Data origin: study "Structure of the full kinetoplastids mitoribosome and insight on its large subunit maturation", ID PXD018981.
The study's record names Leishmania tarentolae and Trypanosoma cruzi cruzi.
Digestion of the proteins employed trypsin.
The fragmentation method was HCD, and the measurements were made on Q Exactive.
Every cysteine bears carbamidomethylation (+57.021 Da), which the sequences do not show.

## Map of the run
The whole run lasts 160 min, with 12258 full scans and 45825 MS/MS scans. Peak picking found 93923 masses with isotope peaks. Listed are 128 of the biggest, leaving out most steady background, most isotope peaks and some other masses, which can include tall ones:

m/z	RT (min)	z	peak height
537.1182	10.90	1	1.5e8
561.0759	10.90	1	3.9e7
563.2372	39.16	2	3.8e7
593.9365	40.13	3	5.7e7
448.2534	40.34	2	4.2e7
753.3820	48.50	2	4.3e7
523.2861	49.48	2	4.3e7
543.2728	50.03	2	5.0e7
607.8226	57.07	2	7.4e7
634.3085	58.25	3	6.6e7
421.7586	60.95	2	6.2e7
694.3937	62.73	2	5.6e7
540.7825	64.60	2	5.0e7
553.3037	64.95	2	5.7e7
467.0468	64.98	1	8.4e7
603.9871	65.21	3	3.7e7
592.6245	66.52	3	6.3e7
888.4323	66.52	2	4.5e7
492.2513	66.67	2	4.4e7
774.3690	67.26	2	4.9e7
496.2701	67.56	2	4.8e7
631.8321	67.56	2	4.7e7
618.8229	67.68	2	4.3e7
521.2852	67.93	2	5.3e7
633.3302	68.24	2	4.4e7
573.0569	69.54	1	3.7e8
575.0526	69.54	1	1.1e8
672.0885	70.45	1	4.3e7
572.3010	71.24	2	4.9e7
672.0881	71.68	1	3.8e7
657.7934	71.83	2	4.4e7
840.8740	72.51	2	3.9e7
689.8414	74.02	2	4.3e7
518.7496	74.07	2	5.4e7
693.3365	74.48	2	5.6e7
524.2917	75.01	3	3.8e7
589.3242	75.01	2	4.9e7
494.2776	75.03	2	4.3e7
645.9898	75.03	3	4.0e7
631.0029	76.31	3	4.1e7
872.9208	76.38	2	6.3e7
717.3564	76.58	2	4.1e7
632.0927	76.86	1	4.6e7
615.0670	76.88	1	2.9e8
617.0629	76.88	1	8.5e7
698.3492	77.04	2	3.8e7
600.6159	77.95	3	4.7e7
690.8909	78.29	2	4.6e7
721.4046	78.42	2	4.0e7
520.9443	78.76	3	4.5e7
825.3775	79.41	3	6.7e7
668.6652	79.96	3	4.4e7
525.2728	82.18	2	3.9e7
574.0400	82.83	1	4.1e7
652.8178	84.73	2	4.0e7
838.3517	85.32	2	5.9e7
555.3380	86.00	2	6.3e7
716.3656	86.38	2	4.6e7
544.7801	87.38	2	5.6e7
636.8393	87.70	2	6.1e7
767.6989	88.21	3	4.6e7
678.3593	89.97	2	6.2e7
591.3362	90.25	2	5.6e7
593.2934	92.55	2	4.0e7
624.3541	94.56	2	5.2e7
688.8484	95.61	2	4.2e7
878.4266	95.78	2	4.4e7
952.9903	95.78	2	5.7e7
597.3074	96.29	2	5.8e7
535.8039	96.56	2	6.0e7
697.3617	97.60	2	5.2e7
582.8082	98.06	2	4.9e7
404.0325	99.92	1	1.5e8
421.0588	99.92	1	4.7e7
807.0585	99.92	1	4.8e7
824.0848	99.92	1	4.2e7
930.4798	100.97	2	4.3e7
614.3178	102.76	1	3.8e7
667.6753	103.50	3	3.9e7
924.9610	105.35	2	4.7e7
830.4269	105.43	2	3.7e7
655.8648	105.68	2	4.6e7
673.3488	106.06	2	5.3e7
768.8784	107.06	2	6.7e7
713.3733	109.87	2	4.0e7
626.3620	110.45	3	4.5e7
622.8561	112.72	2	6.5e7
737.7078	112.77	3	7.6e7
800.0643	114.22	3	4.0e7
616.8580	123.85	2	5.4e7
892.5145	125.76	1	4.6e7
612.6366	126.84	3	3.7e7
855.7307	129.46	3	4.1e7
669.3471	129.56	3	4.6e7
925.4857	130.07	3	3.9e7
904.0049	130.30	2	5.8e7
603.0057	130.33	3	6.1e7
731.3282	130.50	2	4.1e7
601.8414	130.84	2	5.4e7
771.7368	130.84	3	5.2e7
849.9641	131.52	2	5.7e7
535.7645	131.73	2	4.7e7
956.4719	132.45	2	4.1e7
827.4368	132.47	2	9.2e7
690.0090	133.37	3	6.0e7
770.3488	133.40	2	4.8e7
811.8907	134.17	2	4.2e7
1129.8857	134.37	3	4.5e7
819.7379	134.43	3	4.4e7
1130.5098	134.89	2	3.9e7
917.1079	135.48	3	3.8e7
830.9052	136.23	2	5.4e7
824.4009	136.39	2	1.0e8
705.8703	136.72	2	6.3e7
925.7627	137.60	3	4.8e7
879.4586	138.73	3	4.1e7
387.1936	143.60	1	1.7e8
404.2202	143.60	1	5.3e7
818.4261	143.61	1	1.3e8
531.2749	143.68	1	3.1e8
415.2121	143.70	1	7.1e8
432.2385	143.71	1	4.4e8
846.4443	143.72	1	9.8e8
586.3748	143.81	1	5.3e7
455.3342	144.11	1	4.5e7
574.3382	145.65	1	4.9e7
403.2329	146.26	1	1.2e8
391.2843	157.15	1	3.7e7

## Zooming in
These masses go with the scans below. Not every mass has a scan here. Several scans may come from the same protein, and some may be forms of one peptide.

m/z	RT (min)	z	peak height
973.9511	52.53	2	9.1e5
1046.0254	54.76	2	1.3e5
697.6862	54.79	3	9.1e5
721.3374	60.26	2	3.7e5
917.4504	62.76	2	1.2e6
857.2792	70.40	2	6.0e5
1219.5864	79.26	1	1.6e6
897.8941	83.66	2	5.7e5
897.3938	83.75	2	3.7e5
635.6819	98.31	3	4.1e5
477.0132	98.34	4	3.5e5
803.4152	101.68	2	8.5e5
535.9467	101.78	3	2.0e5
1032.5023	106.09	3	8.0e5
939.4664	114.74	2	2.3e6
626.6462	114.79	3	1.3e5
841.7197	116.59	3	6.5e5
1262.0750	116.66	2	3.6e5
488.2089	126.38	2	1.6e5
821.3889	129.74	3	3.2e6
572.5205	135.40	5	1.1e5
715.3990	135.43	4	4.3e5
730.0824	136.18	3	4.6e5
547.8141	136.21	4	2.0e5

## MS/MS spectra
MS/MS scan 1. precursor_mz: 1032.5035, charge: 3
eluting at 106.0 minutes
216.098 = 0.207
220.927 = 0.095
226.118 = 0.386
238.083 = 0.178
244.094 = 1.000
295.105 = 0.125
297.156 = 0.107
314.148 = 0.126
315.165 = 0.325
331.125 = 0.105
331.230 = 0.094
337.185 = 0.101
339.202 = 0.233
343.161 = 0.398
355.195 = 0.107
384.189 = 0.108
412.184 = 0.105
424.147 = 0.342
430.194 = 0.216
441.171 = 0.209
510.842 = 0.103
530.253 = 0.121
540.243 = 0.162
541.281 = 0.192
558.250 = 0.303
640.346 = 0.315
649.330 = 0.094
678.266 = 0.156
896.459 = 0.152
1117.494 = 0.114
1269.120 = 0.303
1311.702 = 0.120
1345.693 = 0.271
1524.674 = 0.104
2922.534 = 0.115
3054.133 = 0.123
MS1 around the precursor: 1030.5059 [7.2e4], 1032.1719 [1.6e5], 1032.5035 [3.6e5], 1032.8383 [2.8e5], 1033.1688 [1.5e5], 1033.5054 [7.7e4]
Likeliest peptide: GGEVSQPQISASSAATTSREQLMESCAALK picked at isotope +1 - 60% / anything else - 40%
Ions assigned:
244.094	b3
343.161	b4
226.118	internal QP
315.165	a4
558.250	b6
1269.120	y24++
339.202	internal PQI
430.194	b5
216.098	a3
540.243	b6-H2O
896.459	b9
530.253	a6
412.184	b5-H2O
649.330	y6
331.230	y3

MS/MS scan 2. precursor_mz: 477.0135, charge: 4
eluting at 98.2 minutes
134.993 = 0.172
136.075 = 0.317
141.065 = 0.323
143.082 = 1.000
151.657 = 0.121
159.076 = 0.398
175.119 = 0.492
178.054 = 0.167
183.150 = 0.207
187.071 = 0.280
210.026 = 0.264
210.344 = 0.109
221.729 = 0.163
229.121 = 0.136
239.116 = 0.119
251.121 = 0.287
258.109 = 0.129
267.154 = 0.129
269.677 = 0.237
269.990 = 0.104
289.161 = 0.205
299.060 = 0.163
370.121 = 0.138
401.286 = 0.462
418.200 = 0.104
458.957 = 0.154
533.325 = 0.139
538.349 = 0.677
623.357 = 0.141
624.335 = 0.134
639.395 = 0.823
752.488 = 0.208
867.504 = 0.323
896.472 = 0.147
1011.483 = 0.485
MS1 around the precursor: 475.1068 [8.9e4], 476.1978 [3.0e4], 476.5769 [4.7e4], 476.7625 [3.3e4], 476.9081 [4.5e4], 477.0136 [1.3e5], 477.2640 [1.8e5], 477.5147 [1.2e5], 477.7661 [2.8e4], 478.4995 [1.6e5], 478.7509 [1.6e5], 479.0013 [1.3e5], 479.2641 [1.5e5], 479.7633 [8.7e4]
Likeliest peptide: AADAARPLNGTDITHLLR - 90%
Ions assigned:
143.082	b2
639.395	y5
538.349	y4
175.119	y1
401.286	y3
159.076	internal GT
867.504	y7
141.065	internal GT-H2O
187.071	internal AD
269.677	y4++
258.109	b3
239.116	internal TH

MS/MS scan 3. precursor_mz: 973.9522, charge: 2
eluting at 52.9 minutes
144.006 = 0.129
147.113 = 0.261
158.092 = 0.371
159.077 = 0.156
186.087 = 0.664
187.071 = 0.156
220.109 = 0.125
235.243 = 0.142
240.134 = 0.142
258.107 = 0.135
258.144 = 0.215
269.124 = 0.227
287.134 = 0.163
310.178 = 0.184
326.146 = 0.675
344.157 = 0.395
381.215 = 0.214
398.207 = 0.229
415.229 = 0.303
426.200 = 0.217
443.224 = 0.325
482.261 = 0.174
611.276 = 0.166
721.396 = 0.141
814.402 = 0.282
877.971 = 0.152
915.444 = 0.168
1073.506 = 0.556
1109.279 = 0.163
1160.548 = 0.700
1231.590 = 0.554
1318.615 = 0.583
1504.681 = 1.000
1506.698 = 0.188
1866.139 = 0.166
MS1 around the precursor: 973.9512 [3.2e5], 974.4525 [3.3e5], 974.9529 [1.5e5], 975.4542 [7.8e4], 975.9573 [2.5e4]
Likeliest peptide: NATGVGESASGTTSSSATAYK - 99%
Ions assigned:
1504.681	y16
1160.548	y12
326.146	b4-H2O
186.087	b2
1318.615	y14
1073.506	y11
1231.590	y13
344.157	b4
158.092	a2
443.224	b5
415.229	a5
814.402	y8
147.113	y1
269.124	b3-H2O
426.200	b5-NH3
258.144	internal TGV
381.215	y3
310.178	y2
482.261	y4
915.444	y9
611.276	b7-H2O
287.134	b3
159.077	internal TG
187.071	internal GE
240.134	internal TGV-H2O

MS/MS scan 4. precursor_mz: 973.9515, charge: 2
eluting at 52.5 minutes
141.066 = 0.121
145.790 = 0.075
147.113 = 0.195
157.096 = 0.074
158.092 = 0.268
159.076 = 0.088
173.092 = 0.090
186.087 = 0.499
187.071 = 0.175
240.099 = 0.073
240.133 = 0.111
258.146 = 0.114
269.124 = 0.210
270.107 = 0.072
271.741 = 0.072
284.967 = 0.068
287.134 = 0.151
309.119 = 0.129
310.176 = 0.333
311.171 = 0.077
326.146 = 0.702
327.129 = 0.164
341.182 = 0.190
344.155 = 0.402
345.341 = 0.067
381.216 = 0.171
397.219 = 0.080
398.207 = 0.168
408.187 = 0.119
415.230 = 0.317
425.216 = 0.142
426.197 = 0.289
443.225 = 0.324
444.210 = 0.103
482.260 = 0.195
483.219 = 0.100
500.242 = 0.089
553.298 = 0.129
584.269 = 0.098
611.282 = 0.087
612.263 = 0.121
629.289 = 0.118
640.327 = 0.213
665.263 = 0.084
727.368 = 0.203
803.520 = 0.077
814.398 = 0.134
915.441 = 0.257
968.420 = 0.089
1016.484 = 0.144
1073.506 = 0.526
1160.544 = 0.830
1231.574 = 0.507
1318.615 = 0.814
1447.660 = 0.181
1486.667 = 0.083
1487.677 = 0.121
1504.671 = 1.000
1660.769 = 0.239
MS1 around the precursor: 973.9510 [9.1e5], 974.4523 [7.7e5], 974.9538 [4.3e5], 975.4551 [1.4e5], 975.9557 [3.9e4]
Same precursor as scan 3 and at about the same time. Shared peaks include that scan's y4, y8, y9, y11, y12, y13, y14 and y16.
Likeliest peptide: NATGVGESASGTTSSSATAYK - 99%
Ions assigned:
1504.671	y16
1160.544	y12
1318.615	y14
326.146	b4-H2O
1073.506	y11
1231.574	y13
186.087	b2
344.155	b4
310.176	y2
443.225	b5
415.230	a5
426.197	b5-NH3
158.092	a2
915.441	y9
1660.769	y18
640.327	y6
269.124	b3-H2O
727.368	y7
482.260	y4
147.113	y1
1447.660	y15
187.071	internal GE
381.216	y3
327.129	b4-NH3
287.134	b3
1016.484	y10
425.216	b5-H2O
814.398	y8
553.298	y5
612.263	b7-NH3
1487.677	y16-H2O iso1
141.066	internal TG-H2O
629.289	b7
258.146	internal TGV
240.133	internal TGV-H2O
483.219	b6-NH3
173.092	internal AT
500.242	b6
159.076	internal TG
611.282	b7-H2O
1486.667	y16-H2O
157.096	internal GV
270.107	b3-NH3

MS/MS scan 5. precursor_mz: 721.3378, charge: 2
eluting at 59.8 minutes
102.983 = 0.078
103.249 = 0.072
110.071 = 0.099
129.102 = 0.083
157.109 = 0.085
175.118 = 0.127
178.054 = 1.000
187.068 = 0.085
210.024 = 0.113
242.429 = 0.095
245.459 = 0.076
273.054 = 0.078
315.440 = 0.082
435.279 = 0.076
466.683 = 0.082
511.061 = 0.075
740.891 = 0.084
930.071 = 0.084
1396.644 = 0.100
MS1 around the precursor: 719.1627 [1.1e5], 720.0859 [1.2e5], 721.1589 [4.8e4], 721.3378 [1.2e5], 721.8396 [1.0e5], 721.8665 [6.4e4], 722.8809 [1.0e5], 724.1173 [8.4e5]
Likeliest peptide: not identified

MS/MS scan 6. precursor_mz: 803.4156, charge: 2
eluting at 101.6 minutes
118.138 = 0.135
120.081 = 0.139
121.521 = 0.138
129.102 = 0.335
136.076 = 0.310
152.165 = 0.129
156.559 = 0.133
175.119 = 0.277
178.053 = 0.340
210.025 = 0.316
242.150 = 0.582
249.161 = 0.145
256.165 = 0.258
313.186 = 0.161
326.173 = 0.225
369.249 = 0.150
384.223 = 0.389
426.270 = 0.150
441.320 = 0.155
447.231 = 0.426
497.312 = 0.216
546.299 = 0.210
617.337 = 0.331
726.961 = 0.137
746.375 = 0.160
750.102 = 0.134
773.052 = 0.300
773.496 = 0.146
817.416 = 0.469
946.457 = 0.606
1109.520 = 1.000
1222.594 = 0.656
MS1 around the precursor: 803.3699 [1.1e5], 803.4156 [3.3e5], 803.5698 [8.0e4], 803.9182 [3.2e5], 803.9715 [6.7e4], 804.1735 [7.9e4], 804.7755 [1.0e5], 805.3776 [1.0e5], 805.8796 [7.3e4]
Likeliest peptide: AALQLYEAEAVGQSR - 99%
Ions assigned:
1109.520	y10
1222.594	y11
946.457	y9
242.150	internal LQ
817.416	y8
447.231	y4
384.223	b4
617.337	y6
136.076	immonium Y
175.119	y1
256.165	b3
497.312	b5
546.299	y5
313.186	internal ALQ
746.375	y7
426.270	internal ALQL

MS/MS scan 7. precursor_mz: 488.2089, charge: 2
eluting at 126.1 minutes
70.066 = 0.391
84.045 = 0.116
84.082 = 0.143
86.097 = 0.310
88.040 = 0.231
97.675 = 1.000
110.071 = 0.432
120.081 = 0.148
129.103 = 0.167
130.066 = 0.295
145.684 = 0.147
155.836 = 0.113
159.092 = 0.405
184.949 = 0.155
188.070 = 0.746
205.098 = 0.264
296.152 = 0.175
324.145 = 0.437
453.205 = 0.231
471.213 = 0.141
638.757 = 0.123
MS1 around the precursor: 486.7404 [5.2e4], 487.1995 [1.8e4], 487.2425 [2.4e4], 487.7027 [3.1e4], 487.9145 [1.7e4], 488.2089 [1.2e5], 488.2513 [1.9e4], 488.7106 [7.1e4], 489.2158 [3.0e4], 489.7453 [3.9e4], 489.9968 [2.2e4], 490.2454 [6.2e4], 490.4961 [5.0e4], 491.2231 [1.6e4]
Likeliest peptide: HWFNADW - 98%
Ions assigned:
324.145	b2
110.071	immonium H
159.092	immonium W
205.098	y1
88.040	immonium D
453.205	b3-H2O
296.152	a2
120.081	immonium F
471.213	b3

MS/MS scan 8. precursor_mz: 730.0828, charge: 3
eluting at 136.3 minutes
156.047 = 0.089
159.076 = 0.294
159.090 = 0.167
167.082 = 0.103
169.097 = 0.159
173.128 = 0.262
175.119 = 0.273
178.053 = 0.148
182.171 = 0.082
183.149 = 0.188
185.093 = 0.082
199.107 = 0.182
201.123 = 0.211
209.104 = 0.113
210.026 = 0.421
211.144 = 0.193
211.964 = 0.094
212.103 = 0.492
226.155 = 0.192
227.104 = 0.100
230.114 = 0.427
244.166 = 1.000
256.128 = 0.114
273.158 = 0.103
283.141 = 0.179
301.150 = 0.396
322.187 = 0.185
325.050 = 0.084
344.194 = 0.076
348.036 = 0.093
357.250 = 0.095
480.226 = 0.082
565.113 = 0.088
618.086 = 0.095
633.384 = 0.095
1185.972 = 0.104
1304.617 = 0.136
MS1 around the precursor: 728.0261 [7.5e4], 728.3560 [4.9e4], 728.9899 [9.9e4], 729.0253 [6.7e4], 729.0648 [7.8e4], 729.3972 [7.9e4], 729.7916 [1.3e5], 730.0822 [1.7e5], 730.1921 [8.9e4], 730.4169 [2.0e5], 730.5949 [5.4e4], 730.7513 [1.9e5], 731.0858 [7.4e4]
Likeliest peptide: ASAAAPTLHAILYHALVMIPK - 90%
Ions assigned:
244.166	y2
212.103	b3-H2O
230.114	b3
301.150	b4
159.076	b2
211.144	internal IP
226.155	y2-H2O
183.149	internal IP-CO
322.187	internal LHA
199.107	internal PT
283.141	b4-H2O
169.097	internal AP
209.104	internal HA
273.158	a4
357.250	y3

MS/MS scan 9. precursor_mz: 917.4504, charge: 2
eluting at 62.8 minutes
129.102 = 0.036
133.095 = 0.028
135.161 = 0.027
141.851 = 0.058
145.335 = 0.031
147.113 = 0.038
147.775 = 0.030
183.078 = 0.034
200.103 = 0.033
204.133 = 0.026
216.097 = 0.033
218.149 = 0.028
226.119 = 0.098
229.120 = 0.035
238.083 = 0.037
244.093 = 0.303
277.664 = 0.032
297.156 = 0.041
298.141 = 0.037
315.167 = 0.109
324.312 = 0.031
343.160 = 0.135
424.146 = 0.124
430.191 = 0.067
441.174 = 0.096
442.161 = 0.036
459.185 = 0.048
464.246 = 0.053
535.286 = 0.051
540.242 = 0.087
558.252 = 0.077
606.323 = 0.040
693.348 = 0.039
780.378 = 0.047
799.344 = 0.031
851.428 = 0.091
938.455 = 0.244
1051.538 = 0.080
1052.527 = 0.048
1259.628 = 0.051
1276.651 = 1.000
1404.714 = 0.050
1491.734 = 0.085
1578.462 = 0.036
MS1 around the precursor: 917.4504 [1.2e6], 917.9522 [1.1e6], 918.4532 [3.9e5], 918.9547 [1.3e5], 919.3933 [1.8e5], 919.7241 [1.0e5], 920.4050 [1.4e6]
Likeliest peptide: GGEVSQPQISASSAATTSR - 99%
Ions assigned:
1276.651	y13
244.093	b3
938.455	y10
343.160	b4
315.167	a4
226.119	internal QP
851.428	y9
540.242	b6-H2O
1491.734	y15
1051.538	y11
558.252	b6
430.191	b5
464.246	y4
535.286	y5
1259.628	y13-NH3
1404.714	y14
780.378	y8
606.323	y6
693.348	y7
229.120	internal EV
216.097	a3

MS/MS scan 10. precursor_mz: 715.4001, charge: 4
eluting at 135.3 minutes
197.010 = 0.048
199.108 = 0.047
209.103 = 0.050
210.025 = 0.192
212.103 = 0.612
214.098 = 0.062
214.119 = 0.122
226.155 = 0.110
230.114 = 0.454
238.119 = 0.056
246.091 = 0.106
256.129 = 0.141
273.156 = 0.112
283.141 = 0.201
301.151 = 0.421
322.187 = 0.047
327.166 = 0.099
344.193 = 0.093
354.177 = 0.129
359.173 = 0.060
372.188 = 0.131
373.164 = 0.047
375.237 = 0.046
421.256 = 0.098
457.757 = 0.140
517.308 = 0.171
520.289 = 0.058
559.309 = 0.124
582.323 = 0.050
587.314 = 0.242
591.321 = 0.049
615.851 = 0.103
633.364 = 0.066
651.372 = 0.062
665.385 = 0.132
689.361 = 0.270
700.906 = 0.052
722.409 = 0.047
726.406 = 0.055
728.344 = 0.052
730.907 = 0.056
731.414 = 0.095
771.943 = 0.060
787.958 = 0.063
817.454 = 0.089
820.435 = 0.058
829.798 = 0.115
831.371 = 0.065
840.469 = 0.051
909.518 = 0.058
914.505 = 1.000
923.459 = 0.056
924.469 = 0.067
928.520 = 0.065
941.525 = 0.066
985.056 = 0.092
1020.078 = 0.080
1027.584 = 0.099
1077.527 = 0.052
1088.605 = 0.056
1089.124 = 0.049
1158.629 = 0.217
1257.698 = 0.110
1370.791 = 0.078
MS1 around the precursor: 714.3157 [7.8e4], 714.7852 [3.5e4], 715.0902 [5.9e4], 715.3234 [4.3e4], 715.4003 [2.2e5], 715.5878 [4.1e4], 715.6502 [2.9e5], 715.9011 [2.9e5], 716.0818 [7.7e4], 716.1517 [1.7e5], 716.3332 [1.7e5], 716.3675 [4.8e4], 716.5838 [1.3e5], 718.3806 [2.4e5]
Against scan 8, this peptide measures about 670.34 Da heavier. The peaks in common include that scan's b3 and b4. Shifted by that mass: scan 8's y2 to 914.505 (y9 here), y3 to 1027.584 (y10 here).
Likeliest peptide: ASAAAPTLHAILYHALVMIPKGDALTGR - 90%
Ions assigned:
914.505	y9
212.103	b3-H2O
230.114	b3
301.151	b4
689.361	y7
1158.629	y11
283.141	b4-H2O
517.308	y5
457.757	y9++
372.188	b5
354.177	b5-H2O
214.119	internal AAA
829.798	y23+++
273.156	y8+++
226.155	internal PK
1257.698	y12
1027.584	y10
421.256	internal HALV
344.193	a5
817.454	y8
1020.078	y19++
1370.791	y13
820.435	b9
520.289	internal PTLHA
1088.605	y20++
209.103	internal HA
582.323	internal PKGDAL
322.187	internal LHA
199.108	internal PT

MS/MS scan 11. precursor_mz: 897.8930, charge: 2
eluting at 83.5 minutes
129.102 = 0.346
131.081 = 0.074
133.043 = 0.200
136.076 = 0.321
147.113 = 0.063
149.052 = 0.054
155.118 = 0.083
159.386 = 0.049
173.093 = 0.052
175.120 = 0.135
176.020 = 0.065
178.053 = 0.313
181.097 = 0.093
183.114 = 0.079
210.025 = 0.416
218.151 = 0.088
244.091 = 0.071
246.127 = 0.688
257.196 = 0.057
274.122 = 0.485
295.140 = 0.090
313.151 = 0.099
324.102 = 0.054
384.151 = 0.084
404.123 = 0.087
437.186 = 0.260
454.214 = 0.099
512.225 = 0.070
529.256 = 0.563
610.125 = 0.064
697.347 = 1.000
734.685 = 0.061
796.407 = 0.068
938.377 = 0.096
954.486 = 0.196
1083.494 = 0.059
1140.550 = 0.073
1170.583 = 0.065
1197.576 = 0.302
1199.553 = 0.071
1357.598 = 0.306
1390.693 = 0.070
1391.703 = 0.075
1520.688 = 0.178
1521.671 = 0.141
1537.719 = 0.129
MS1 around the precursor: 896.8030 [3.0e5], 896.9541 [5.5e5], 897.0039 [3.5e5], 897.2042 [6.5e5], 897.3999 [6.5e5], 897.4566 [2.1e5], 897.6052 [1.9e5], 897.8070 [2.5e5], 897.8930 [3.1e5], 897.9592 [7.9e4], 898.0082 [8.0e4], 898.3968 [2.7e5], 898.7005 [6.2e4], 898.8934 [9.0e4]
Likeliest peptide: CLYCGGEGTVPAPPCR picked at isotope +1 - 99%
Ions assigned:
697.347	y6
246.127	a2
529.256	y4
274.122	b2
136.076	immonium Y
1357.598	y13
1197.576	y12
437.186	b3
133.043	a1
954.486	y9
175.120	y1
404.123	internal CGGE
1140.550	y11
244.091	internal GGE
512.225	y4-NH3
324.102	internal YC

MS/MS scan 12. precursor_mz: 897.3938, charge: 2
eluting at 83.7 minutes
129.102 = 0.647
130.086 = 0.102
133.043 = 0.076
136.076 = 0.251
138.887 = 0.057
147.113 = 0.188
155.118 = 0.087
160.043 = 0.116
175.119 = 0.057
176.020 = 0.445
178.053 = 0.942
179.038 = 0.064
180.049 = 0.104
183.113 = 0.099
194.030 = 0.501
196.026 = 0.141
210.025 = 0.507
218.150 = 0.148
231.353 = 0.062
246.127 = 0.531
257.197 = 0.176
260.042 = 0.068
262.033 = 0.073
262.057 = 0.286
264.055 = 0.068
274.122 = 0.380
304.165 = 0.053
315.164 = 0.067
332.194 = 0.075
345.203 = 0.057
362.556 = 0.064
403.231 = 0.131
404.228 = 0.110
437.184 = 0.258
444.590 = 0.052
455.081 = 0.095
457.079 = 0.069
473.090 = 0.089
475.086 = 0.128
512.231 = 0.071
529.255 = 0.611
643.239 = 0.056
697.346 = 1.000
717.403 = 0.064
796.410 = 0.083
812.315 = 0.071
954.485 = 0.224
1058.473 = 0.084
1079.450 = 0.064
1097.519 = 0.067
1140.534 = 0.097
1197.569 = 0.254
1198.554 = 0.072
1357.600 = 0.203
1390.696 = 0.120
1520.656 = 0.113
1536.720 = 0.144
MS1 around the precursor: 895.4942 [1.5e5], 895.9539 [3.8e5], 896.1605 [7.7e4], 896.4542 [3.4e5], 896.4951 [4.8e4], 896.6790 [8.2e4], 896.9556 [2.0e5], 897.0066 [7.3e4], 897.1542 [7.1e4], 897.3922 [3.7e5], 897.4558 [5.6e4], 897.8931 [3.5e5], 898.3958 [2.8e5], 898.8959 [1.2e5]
Likeliest peptide: CLYCGGEGTVPAPPCR - 99%
Ions assigned:
697.346	y6
529.255	y4
246.127	a2
274.122	b2
437.184	b3
1197.569	y12
136.076	immonium Y
954.485	y9
1357.600	y13
1520.656	y14
796.410	y7
133.043	a1
512.231	y4-NH3
175.119	y1

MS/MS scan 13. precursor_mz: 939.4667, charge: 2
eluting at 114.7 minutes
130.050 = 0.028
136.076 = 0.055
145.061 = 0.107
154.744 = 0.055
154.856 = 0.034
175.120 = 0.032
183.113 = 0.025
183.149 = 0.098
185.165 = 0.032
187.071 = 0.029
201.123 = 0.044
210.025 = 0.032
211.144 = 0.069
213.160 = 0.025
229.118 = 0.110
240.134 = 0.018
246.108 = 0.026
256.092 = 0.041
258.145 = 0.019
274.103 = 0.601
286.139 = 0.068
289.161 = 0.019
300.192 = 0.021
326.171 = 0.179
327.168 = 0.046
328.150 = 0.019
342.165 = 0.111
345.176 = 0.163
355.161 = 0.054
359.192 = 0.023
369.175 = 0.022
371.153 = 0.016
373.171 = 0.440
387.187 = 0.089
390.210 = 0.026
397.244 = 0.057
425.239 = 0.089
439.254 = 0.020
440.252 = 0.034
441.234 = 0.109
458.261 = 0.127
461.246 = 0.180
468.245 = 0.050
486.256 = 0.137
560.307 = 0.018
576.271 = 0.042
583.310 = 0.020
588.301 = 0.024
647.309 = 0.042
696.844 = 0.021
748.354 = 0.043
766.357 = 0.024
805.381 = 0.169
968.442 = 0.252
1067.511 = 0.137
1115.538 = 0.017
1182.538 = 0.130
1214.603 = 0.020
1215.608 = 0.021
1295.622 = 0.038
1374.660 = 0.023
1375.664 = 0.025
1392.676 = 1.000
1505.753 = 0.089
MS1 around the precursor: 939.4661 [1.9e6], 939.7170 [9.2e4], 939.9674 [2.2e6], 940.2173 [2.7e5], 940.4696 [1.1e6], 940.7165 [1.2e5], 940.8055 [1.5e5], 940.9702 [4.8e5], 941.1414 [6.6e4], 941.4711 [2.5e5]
Likeliest peptide: SGEVLPLDVYGTADATNR - 99%
Ions assigned:
1392.676	y13
274.103	b3
373.171	b4
968.442	y9
461.246	y4
326.171	internal PLD
805.381	y8
345.176	a4
486.256	b5
1067.511	y10
1182.538	y11
458.261	a5
229.118	internal EV
145.061	b2
183.149	internal LP-CO
1505.753	y14
425.239	internal PLDV
211.144	internal LP
286.139	internal GEV
136.076	immonium Y
355.161	b4-H2O
468.245	b5-H2O
201.123	internal EV-CO
748.354	y7
576.271	y5
647.309	y6
256.092	b3-H2O
1295.622	y12
175.120	y1
185.165	internal VL-CO
187.071	internal GE
246.108	a3
390.210	y3
213.160	internal VL
1375.664	y13-H2O iso1
588.301	internal PLDVY
1374.660	y13-H2O
696.844	y13++
439.254	internal EVLP
583.310	b6
289.161	y2

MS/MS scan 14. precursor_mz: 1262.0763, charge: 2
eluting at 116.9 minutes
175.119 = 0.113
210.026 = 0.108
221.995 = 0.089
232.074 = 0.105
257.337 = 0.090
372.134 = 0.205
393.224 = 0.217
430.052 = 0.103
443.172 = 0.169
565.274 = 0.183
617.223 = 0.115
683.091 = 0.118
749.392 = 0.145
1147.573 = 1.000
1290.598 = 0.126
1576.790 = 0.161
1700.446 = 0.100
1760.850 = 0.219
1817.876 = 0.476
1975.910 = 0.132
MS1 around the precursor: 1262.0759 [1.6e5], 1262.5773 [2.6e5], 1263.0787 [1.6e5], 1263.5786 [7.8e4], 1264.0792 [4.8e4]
Likeliest peptide: ACASASSAGPSGGSEVPTAEALGDAFR - 90%
Ions assigned:
1147.573	y11
1817.876	y19
1760.850	y18
393.224	y3
372.134	b4-H2O
565.274	y5
443.172	b5-H2O
749.392	y7
1975.910	y21
617.223	b7-H2O
175.119	y1
232.074	b2

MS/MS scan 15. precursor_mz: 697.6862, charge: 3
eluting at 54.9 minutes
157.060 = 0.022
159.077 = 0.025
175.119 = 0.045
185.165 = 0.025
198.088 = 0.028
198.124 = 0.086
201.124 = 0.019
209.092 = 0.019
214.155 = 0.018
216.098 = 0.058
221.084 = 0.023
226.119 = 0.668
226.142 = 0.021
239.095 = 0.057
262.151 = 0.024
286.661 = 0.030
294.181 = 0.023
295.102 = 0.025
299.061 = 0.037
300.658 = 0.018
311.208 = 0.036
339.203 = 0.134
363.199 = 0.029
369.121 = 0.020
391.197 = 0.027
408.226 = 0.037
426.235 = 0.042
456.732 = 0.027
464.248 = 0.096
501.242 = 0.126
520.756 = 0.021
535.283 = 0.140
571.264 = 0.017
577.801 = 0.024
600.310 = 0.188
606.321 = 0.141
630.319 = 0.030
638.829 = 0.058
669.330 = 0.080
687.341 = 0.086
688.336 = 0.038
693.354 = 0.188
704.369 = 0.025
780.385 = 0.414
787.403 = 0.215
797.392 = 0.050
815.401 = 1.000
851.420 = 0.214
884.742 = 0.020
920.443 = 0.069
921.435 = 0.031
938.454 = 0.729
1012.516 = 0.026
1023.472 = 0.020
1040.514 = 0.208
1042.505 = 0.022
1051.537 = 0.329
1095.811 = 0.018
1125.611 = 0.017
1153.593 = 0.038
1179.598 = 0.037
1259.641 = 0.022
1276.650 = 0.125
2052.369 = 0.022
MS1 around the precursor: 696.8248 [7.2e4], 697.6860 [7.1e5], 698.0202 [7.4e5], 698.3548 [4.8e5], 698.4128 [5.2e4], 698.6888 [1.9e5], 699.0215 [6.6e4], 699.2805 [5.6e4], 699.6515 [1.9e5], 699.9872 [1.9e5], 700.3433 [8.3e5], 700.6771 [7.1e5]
Compared with scan 9, the neutral mass is about 257.15 Da heavier. Recurring here: scan 9's y5, y6, y7, y8, y9, y10, y11 and y13. Moved by the same mass: that scan's b3 to 501.242 (b5 here), b4 to 600.310 (b6 here), b5 to 687.341 (b7 here), b6 to 815.401 (b8 here).
Likeliest peptide: TRGGEVSQPQISASSAATTSR - 99%
Ions assigned:
815.401	b8
938.454	y10
226.119	internal QP
780.385	y8
1051.537	y11
787.403	a8
851.420	y9
1040.514	b10
600.310	b6
693.354	y7
606.321	y6
535.283	y5
339.203	internal PQI
501.242	b5
1276.650	y13
464.248	y4
687.341	b7
198.124	internal QP-CO
669.330	b7-H2O
920.443	y10-H2O
216.098	internal SQ
638.829	y13++
797.392	b8-H2O
175.119	y1
426.235	internal PQIS
1153.593	b11
1179.598	y12
921.435	y10-NH3
630.319	y13-NH3++
363.199	y3
198.088	internal SQ-H2O
456.732	b9++
1012.516	a10
159.077	internal SA
262.151	y2
520.756	b10++
201.124	internal IS
300.658	b6++

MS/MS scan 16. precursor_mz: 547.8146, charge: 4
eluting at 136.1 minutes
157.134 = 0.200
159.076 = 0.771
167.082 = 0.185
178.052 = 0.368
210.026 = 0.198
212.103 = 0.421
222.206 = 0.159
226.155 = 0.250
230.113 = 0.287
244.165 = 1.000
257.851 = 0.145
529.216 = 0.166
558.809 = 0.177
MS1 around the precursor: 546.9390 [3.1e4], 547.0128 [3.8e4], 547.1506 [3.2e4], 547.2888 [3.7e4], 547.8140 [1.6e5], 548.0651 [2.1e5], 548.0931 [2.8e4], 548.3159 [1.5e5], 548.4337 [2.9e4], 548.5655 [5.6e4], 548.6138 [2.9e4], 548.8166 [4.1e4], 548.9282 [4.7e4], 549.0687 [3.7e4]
Same neutral mass as scan 8, at another charge and at about the same time. Shared peaks include scan 8's b2, b3 and y2.
Likeliest peptide: ASAAAPTLHAILYHALVMIPK - 60% / anything else - 40%
Ions assigned:
244.165	y2
159.076	b2
212.103	b3-H2O
230.113	b3
226.155	y2-H2O

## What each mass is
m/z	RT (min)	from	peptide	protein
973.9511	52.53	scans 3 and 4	NATGVGESASGTTSSSATAYK	Chaperone protein DNAJ-like protein (A0A640KG03)
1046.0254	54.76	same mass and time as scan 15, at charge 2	TRGGEVSQPQISASSAATTSR	Chaperone protein DNAJ-like protein (A0A640KG03)
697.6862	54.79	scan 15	TRGGEVSQPQISASSAATTSR	Chaperone protein DNAJ-like protein (A0A640KG03)
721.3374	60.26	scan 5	unassigned	-
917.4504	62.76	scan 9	GGEVSQPQISASSAATTSR	Chaperone protein DNAJ-like protein (A0A640KG03)
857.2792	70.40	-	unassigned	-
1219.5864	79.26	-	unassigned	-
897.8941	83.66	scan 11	CLYCGGEGTVPAPPCR picked at isotope +1	Chaperone protein DNAJ-like protein (A0A640KG03)
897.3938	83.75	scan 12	CLYCGGEGTVPAPPCR	Chaperone protein DNAJ-like protein (A0A640KG03)
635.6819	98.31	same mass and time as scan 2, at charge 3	AADAARPLNGTDITHLLR	Chaperone protein DNAJ-like protein (A0A640KG03)
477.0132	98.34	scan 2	AADAARPLNGTDITHLLR	Chaperone protein DNAJ-like protein (A0A640KG03)
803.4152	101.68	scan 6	AALQLYEAEAVGQSR	Chaperone protein DNAJ-like protein (A0A640KG03)
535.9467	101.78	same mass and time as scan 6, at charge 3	AALQLYEAEAVGQSR	Chaperone protein DNAJ-like protein (A0A640KG03)
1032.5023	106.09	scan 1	GGEVSQPQISASSAATTSREQLMESCAALK picked at isotope +1 (uncertain)	Chaperone protein DNAJ-like protein (A0A640KG03), if the peptide is right
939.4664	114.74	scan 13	SGEVLPLDVYGTADATNR	Chaperone protein DNAJ-like protein (A0A640KG03)
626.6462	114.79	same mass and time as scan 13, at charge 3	SGEVLPLDVYGTADATNR	Chaperone protein DNAJ-like protein (A0A640KG03)
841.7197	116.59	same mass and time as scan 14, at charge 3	ACASASSAGPSGGSEVPTAEALGDAFR	Chaperone protein DNAJ-like protein (A0A640KG03)
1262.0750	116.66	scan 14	ACASASSAGPSGGSEVPTAEALGDAFR	Chaperone protein DNAJ-like protein (A0A640KG03)
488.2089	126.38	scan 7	HWFNADW	Chaperone protein DNAJ-like protein (A0A640KG03)
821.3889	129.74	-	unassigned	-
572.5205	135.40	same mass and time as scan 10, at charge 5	ASAAAPTLHAILYHALVMIPKGDALTGR	Chaperone protein DNAJ-like protein (A0A640KG03)
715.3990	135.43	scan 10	ASAAAPTLHAILYHALVMIPKGDALTGR	Chaperone protein DNAJ-like protein (A0A640KG03)
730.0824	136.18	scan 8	ASAAAPTLHAILYHALVMIPK	Chaperone protein DNAJ-like protein (A0A640KG03)
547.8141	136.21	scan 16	ASAAAPTLHAILYHALVMIPK (uncertain)	Chaperone protein DNAJ-like protein (A0A640KG03), if the peptide is right

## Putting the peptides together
- Scans 2, 3, 4, 6, 7, 8, 9, 10, 11, 12, 13, 14 and 15: 11 peptides of Chaperone protein DNAJ-like protein (LtaPh_2006000, A0A640KG03). These scans cover residues 183-248, 309-324, 429-474, 477-512 and 528-534 of its 534 residues. Scans 1 and 16 may belong here too.